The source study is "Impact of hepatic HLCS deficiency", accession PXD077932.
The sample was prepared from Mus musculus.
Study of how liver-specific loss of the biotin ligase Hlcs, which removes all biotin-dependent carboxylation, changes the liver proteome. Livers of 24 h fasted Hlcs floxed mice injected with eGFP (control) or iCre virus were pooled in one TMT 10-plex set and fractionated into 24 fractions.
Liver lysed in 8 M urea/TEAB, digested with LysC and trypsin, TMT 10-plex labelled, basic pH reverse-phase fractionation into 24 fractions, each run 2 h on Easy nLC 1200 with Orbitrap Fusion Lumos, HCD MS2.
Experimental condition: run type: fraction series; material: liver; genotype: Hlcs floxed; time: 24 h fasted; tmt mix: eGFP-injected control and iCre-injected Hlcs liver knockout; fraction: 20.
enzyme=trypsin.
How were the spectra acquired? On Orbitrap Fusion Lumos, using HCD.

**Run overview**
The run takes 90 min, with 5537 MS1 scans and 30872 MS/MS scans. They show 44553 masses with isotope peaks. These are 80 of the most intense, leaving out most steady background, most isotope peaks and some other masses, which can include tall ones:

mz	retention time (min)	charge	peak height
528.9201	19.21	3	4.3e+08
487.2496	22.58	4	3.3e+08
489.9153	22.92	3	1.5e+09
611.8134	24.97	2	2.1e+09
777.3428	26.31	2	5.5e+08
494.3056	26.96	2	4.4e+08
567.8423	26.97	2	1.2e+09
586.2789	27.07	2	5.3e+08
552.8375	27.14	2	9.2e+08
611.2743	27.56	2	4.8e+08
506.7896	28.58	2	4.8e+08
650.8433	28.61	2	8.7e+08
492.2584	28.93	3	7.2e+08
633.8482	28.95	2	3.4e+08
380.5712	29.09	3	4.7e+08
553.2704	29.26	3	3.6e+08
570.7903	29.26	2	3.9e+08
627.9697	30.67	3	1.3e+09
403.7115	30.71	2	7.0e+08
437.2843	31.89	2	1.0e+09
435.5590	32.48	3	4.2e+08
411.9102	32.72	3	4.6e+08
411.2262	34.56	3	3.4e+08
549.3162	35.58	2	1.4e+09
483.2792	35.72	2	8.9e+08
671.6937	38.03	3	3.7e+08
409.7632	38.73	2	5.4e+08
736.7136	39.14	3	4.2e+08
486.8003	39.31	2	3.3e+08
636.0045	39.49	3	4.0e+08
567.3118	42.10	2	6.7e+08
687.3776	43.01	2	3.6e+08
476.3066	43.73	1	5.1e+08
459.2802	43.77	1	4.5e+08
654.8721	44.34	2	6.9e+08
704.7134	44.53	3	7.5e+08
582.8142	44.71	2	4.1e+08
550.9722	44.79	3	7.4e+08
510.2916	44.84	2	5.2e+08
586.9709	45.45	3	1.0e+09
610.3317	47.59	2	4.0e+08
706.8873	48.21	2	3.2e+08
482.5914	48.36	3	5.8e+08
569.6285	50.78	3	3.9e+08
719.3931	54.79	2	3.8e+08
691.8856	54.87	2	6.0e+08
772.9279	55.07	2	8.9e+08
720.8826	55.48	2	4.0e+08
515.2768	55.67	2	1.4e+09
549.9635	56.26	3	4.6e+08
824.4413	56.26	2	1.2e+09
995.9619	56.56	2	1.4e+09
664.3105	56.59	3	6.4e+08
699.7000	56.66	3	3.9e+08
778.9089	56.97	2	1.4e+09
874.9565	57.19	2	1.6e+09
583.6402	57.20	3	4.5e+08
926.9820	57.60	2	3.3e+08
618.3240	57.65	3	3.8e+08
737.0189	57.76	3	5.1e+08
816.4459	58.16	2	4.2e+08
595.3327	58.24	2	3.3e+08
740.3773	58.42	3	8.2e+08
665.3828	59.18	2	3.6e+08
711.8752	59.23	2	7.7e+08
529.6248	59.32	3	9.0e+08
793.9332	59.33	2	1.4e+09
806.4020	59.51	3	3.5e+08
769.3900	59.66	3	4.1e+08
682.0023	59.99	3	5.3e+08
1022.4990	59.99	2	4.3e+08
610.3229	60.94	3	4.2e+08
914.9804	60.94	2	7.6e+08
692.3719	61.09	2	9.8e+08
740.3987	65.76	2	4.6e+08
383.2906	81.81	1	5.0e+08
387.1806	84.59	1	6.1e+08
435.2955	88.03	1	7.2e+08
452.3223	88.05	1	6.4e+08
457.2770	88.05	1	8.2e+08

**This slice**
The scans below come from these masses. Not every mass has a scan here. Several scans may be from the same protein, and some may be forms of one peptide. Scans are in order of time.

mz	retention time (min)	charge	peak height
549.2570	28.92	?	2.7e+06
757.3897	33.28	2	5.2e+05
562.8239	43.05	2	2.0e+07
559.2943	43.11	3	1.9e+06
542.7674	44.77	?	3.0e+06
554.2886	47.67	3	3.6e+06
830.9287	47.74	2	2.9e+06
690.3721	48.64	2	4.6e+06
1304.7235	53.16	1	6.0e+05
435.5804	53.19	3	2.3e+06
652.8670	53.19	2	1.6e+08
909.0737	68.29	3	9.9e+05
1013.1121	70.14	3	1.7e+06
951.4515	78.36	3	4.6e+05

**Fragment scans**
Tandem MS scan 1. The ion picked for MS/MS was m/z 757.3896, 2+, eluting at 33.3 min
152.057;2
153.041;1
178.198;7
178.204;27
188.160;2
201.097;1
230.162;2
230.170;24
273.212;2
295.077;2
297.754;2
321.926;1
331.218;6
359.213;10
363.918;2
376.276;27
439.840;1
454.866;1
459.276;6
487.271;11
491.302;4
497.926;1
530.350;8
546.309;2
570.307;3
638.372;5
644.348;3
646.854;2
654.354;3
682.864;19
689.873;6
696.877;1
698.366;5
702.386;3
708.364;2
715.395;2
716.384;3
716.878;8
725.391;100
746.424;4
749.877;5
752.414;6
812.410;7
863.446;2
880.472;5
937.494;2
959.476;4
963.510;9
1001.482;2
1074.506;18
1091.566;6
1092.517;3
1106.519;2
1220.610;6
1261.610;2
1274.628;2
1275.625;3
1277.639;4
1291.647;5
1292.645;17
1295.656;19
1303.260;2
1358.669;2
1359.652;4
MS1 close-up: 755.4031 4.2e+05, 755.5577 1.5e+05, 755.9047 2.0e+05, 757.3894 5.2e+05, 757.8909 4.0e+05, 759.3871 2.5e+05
Putative IDs:
#1 [TMT6plex]-EQM[Oxidation]QNFDK[TMT6plex] - confident
Protein: DENN domain-containing protein 5A (Dennd5a, Q6PAL8) (or a close relative)
Assignments:
mz,ion
230.17,cleaved tag
331.22,a1
359.21,b1
376.28,y1
459.28,a2
487.27,b2
491.30,y2
570.31,b3-CH4SO
638.37,y3
698.37,b4-CH4SO
725.39,parent-CH4SO²⁺
752.41,y4
812.41,b5-CH4SO
863.45,y5-NH3
880.47,y5
959.48,b6-CH4SO
963.51,y6-CH4SO
1074.51,b7-CH4SO
1091.57,y7-CH4SO

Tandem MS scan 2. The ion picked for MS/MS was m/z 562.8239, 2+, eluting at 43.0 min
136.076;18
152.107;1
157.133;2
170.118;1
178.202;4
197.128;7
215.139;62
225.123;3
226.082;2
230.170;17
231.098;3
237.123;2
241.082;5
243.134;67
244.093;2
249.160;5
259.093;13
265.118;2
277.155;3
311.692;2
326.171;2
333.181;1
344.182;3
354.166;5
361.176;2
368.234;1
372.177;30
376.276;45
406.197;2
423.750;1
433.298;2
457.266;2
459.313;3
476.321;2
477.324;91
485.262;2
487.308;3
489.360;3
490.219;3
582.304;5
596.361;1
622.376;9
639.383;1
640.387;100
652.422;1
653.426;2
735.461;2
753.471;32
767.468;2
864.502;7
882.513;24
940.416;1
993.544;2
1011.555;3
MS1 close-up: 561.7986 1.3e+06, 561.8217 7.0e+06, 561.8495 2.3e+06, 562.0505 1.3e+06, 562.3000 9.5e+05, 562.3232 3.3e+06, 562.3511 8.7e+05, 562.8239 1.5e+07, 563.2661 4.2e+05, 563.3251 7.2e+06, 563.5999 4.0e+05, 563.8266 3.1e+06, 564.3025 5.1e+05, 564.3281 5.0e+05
Putative IDs:
#1 LEELYTK[TMT6plex] - confident
Protein: 26S proteasome non-ATPase regulatory subunit 13 (Psmd13, Q9WVJ2)
Assignments:
mz,ion
136.08,imm Y
215.14,a2
225.12,b2-H2O
230.17,cleaved tag
231.10,int EE-CO
237.12,int YT-CO
241.08,int EE-H2O
243.13,b2
249.16,int LY-CO
259.09,int EE
265.12,int YT
277.16,int LY
344.18,a3
354.17,b3-H2O
368.23,y4-H2O²⁺
372.18,b3
376.28,y1
406.20,int ELY
457.27,a4
459.31,y2-H2O
477.32,y2
485.26,b4
622.38,y3-H2O
640.39,y3
735.46,y4-H2O
753.47,y4
864.50,y5-H2O
882.51,y5
993.54,y6-H2O
1011.56,y6

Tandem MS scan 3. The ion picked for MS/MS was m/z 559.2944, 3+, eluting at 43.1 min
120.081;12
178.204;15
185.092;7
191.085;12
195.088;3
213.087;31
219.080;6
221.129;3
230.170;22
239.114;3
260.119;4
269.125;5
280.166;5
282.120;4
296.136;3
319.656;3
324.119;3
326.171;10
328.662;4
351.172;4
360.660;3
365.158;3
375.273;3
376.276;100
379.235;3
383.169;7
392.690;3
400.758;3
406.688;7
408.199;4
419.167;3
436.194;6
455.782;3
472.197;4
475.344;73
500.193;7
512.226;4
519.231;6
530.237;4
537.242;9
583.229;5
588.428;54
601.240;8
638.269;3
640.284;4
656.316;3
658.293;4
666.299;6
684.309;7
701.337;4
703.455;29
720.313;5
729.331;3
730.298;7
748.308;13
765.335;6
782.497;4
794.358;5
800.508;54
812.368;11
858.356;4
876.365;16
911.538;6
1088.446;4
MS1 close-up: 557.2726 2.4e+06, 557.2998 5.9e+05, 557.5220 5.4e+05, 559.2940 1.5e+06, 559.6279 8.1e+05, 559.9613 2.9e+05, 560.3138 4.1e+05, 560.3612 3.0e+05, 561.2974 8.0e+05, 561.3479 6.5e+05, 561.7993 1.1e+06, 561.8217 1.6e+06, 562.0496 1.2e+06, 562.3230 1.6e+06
Putative IDs:
#1 M[Oxidation]ASGHTFQPDLVK[TMT6plex] - confident
Protein: Acetoacetyl-CoA synthetase (Aacs, Q9D2R0)
Assignments:
mz,ion
120.08,imm F
185.09,int PD-CO
191.09,a2
195.09,int GH
213.09,int PD
219.08,b2
230.17,cleaved tag
239.11,int HT
282.12,int SGH
296.14,int GHT
326.17,int PDL
376.28,y1
383.17,int SGHT
400.76,y5²⁺
436.19,b5-CH4SO
455.78,y6-H2O²⁺
472.20,a5
475.34,y2
500.19,b5
537.24,b6-CH4SO
583.23,b6-H2O
588.43,y3
601.24,b6
684.31,b7-CH4SO
703.46,y4
720.31,a7
730.30,b7-H2O
748.31,b7
782.50,y5-H2O
800.51,y5
812.37,b8-CH4SO
858.36,b8-H2O
876.37,b8
911.54,y6-NH3
1088.45,b10

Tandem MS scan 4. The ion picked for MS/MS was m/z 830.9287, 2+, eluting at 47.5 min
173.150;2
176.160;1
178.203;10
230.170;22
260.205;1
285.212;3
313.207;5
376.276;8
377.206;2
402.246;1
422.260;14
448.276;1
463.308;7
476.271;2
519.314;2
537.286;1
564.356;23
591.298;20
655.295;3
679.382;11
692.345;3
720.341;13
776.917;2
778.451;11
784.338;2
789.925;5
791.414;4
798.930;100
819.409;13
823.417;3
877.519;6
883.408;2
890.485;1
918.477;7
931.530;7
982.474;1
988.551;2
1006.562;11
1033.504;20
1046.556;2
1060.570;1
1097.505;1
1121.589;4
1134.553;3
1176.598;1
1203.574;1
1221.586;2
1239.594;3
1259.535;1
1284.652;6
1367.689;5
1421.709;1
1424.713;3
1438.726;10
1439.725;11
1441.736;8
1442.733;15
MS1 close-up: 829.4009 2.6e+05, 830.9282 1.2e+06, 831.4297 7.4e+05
Putative IDs:
#1 [TMT6plex]-M[Oxidation]YDEVVDTSK[TMT6plex] - confident
Protein: Acetoacetyl-CoA synthetase (Aacs, Q9D2R0)
Assignments:
mz,ion
230.17,cleaved tag
376.28,y1
377.21,b1
463.31,y2
476.27,b2-CH4SO
564.36,y3
591.30,b3-CH4SO
655.30,b3
679.38,y4
720.34,b4-CH4SO
778.45,y5
784.34,b4
798.93,parent-CH4SO²⁺
819.41,b5-CH4SO
877.52,y6
883.41,b5
918.48,b6-CH4SO
982.47,b6
988.55,y7-H2O
1006.56,y7
1033.50,b7-CH4SO
1097.51,b7
1121.59,y8
1134.55,b8-CH4SO
1221.59,b9-CH4SO
1284.65,y9

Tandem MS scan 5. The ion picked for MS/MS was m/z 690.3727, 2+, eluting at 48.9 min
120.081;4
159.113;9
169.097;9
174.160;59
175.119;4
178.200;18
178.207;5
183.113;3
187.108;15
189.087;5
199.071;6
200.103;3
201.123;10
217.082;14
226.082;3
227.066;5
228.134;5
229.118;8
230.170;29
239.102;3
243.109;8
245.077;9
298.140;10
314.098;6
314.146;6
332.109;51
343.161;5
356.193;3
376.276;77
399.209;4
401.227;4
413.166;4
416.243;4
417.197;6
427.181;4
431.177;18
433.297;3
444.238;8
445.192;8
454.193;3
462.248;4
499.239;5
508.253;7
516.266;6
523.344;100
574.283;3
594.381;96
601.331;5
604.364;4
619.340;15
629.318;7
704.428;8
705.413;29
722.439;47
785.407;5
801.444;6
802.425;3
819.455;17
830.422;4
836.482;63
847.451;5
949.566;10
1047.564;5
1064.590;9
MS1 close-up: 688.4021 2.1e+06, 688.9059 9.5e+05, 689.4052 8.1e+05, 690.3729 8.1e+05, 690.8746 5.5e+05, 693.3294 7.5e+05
Putative IDs:
#1 VSEDLNQAFK[TMT6plex] - confident
Protein: Cullin-5 (Cul5, Q9D5V5)
Assignments:
mz,ion
120.08,imm F
159.11,a2
169.10,b2-H2O
187.11,b2
189.09,int SE-CO
199.07,int SE-H2O
200.10,int QA
201.12,int DL-CO
217.08,int SE
227.07,int ED-H2O
228.13,int LN
229.12,int DL
230.17,cleaved tag
243.11,int NQ
245.08,int ED
298.14,b3-H2O
314.10,int SED-H2O
314.15,int NQA
332.11,int SED
343.16,int DLN
356.19,int LNQ
376.28,y1
413.17,b4-H2O
431.18,b4
445.19,int SEDL
523.34,y2
594.38,y3
704.43,y4-H2O
705.41,y4-NH3
722.44,y4
819.46,y5-NH3
836.48,y5
949.57,y6
1047.56,y7-NH3
1064.59,y7

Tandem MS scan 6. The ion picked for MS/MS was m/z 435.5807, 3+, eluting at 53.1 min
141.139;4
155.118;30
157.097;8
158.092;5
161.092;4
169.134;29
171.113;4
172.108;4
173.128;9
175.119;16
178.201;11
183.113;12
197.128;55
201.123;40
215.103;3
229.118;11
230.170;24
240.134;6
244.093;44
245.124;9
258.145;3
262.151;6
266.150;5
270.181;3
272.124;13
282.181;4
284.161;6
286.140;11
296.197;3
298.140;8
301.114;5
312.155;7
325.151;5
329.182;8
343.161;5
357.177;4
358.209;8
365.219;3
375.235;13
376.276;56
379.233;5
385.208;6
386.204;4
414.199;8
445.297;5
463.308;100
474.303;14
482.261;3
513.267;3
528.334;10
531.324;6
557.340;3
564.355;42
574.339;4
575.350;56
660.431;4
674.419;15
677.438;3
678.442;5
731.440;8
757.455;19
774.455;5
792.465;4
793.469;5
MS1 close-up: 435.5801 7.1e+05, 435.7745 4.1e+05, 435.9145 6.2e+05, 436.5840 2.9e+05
Putative IDs:
#1 AGDLGVDLTSK[TMT6plex] - confident
Protein: Electron transfer flavoprotein subunit beta (Etfb, Q9DCW4)
Assignments:
mz,ion
230.17,cleaved tag
244.09,b3
270.18,int LGV
272.12,int GVD
286.14,int GDL
329.18,a4
343.16,int GDLG
357.18,b4
376.28,y1
385.21,int DLGV
386.20,a5
414.20,b5
445.30,y2-H2O
463.31,y2
513.27,b6
531.32,y8²⁺
564.36,y3
677.44,y4
774.46,y5-H2O
792.47,y5

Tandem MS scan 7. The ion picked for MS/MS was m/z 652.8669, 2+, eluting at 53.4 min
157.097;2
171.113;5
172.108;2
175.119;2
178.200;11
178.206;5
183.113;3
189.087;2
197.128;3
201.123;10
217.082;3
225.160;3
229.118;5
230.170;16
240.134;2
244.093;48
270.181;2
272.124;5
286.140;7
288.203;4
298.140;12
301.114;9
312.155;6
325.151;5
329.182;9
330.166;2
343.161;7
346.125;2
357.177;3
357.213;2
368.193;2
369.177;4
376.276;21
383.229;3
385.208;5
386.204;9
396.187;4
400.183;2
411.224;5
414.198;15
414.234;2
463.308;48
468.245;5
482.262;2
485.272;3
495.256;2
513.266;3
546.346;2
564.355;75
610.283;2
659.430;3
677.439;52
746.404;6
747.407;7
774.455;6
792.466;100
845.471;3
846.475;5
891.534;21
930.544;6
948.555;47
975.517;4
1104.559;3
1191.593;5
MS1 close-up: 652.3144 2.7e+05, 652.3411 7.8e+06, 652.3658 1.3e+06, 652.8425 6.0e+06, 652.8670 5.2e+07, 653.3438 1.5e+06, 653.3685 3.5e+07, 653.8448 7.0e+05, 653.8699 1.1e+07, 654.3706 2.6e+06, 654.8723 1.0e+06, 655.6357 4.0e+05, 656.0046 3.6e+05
Same neutral mass as scan 6, in a different charge state and at about the same time. Recurring here: that scan's b4, b5, b6, y1, y2, y3, y4 and y5.
Putative IDs:
#1 AGDLGVDLTSK[TMT6plex] - confident
Protein: Electron transfer flavoprotein subunit beta (Etfb, Q9DCW4)
Assignments:
mz,ion
157.10,int GV
171.11,int LG
189.09,int TS
201.12,int DL-CO
229.12,int DL
230.17,cleaved tag
244.09,b3
270.18,int LGV
272.12,int GVD
286.14,int GDL
312.16,int DLT-H2O
329.18,a4
330.17,int DLT
343.16,int GDLG
357.18,b4
376.28,y1
385.21,int DLGV
386.20,a5
396.19,b5-H2O
414.20,b5
463.31,y2
485.27,a6
495.26,b6-H2O
513.27,b6
546.35,y3-H2O
564.36,y3
610.28,b7-H2O
659.43,y4-H2O
677.44,y4
774.46,y5-H2O
792.47,y5
891.53,y6
930.54,y7-H2O
948.56,y7

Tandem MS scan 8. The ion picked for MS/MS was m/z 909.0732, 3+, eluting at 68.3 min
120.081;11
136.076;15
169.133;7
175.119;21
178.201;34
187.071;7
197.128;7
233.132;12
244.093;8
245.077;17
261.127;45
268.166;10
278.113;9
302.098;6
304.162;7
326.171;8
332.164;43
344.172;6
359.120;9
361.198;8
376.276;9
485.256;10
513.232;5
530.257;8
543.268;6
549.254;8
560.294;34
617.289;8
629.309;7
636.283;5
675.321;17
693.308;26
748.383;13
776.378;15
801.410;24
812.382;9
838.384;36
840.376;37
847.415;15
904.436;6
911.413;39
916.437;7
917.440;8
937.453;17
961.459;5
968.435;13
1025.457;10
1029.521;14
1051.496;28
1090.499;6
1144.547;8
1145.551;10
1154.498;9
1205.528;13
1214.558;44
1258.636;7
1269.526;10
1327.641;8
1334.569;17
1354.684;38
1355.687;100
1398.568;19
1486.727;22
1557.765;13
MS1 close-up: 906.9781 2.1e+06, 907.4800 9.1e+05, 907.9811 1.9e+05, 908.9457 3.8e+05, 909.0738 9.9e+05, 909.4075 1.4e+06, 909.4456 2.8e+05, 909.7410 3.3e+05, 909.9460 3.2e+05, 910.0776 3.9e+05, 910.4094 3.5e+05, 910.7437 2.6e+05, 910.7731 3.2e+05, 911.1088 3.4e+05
Putative IDs:
#1 [TMT6plex]-GM[Oxidation]DSGFAGGEDEIYNVYDQAWR - confident
Protein: SNW domain-containing protein 1 (Snw1, Q9CSN1)
Assignments:
mz,ion
120.08,imm F
136.08,imm Y
175.12,y1
187.07,int GE
244.09,int DQ
245.08,int ED
278.11,int YN
302.10,int GED
344.17,y2-NH3
359.12,int GGED
361.20,y2
485.26,b3-CH4SO
543.27,y4-NH3
549.25,b3
560.29,y4
629.31,b5-CH4SO
636.28,b4
675.32,y5
693.31,b5
776.38,b6-CH4SO
812.38,a6
838.38,y6
840.38,b6
847.42,b7-CH4SO
904.44,b8-CH4SO
911.41,b7
937.45,y7
961.46,b9-CH4SO
968.44,b8
1025.46,b9
1051.50,y8
1090.50,b10-CH4SO
1154.50,b10
1205.53,b11-CH4SO
1214.56,y9
1269.53,b11
1327.64,y10
1334.57,b12-CH4SO
1398.57,b12

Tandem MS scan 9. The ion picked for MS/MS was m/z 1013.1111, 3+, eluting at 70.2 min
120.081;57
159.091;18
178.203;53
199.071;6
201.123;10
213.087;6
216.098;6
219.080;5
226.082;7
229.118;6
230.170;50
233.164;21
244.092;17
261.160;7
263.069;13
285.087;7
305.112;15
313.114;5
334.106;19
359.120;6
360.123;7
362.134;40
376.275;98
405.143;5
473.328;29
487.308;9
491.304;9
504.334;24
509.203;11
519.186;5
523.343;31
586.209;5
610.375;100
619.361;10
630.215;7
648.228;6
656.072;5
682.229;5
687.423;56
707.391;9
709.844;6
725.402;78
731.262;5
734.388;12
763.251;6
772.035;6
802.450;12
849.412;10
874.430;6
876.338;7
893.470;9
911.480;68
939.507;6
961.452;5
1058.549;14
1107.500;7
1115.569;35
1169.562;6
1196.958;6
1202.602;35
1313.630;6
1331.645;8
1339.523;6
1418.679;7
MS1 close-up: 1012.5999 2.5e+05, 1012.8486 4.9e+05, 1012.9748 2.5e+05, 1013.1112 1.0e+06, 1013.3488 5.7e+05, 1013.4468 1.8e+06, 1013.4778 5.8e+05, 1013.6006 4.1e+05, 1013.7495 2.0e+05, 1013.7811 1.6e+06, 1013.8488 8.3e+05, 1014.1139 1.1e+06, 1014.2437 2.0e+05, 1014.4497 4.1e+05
Putative IDs:
#1 ADM[Oxidation]ANEDLLSDGTNENESGFWDSFK[TMT6plex] - confident
Protein: UDP-glucose:glycoprotein glucosyltransferase 1 (Uggt1, Q6P5E4)
Assignments:
mz,ion
120.08,imm F
159.09,imm W
201.12,int LS
216.10,int TN
219.08,int M[Oxidation]A
226.08,int NE-H2O
229.12,int DL
230.17,cleaved tag
244.09,int NE
263.07,int DM[Oxidation]
334.11,b3
359.12,int NED
376.28,y1
405.14,b4
519.19,b5
523.34,y2
610.38,y3
630.22,b6-H2O
648.23,b6
707.39,y4-H2O
725.40,y4
763.25,b7
876.34,b8
893.47,y5-H2O
911.48,y5
1058.55,y6
1115.57,y7
1202.60,y8
1313.63,y9-H2O
1331.65,y9

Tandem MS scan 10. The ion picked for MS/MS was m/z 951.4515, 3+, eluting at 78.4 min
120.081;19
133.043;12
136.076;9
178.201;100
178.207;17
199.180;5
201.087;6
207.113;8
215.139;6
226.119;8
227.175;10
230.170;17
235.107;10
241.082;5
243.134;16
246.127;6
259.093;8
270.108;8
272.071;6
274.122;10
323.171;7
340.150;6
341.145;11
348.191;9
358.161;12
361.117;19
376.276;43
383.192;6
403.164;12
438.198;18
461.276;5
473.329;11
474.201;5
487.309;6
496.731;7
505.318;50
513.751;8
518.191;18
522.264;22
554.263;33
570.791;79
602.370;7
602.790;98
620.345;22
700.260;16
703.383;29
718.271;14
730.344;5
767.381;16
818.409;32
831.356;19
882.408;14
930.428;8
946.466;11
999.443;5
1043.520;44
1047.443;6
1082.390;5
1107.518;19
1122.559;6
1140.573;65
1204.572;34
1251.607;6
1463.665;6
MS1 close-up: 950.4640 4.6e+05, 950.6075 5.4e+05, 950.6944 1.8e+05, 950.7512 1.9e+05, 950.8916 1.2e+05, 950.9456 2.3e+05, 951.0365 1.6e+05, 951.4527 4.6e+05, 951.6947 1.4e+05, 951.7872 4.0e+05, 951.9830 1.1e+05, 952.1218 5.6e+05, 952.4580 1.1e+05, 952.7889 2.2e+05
Putative IDs:
#1 AEC[Carbamidomethyl]LEDLVSFIIEEPPQDM[Oxidation]DEK[TMT6plex] - confident
Protein: Serine/threonine-protein phosphatase 6 regulatory subunit 3 (Ppp6r3, Q922D4)
Assignments:
mz,ion
120.08,imm F
133.04,imm C(cam)
201.09,b2
230.17,cleaved tag
323.17,int PPQ
340.15,int LED-H2O
341.15,int PQD
348.19,int SFI
358.16,int LED
361.12,b3
376.28,y1
403.16,int EC[Carbamidomethyl]L
438.20,int PPQD
461.28,int SFII
474.20,b4
487.31,y2-H2O
496.73,y6-H2O²⁺
505.32,y2
518.19,int C[Carbamidomethyl]LED
522.26,y7-CH4SO²⁺
554.26,y7²⁺
570.79,y8-CH4SO²⁺
602.79,y8²⁺
620.35,y3
700.26,b6-H2O
703.38,y4-CH4SO
718.27,b6
767.38,y4
818.41,y5-CH4SO
831.36,b7
882.41,y5
930.43,b8
946.47,y6-CH4SO
999.44,b9-H2O
1043.52,y7-CH4SO
1107.52,y7
1140.57,y8-CH4SO
1204.57,y8

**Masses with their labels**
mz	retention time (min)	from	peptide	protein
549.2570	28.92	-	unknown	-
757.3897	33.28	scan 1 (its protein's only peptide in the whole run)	[TMT6plex]-EQM[Oxidation]QNFDK[TMT6plex]	Dennd5a (or a close relative) (rests on one peptide)
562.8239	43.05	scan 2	LEELYTK[TMT6plex]	Psmd13
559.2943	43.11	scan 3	M[Oxidation]ASGHTFQPDLVK[TMT6plex]	Aacs
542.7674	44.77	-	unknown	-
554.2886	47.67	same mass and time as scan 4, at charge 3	[TMT6plex]-M[Oxidation]YDEVVDTSK[TMT6plex]	Aacs
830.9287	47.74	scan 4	[TMT6plex]-M[Oxidation]YDEVVDTSK[TMT6plex]	Aacs
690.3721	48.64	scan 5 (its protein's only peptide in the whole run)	VSEDLNQAFK[TMT6plex]	Cul5 (rests on one peptide)
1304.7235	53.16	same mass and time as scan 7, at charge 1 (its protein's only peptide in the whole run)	AGDLGVDLTSK[TMT6plex]	Etfb (rests on one peptide)
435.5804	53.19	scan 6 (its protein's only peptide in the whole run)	AGDLGVDLTSK[TMT6plex]	Etfb (rests on one peptide)
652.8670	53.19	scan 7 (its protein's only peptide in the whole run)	AGDLGVDLTSK[TMT6plex]	Etfb (rests on one peptide)
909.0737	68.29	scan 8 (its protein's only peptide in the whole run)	[TMT6plex]-GM[Oxidation]DSGFAGGEDEIYNVYDQAWR	Snw1 (rests on one peptide)
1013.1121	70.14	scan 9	ADM[Oxidation]ANEDLLSDGTNENESGFWDSFK[TMT6plex]	Uggt1
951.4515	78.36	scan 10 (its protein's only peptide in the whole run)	AEC[Carbamidomethyl]LEDLVSFIIEEPPQDM[Oxidation]DEK[TMT6plex]	Ppp6r3 (rests on one peptide)

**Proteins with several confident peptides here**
- Scans 3 and 4: 2 peptides of Acetoacetyl-CoA synthetase (Aacs, Q9D2R0). These scans cover residues 76-85 and 589-601 of its 672 residues.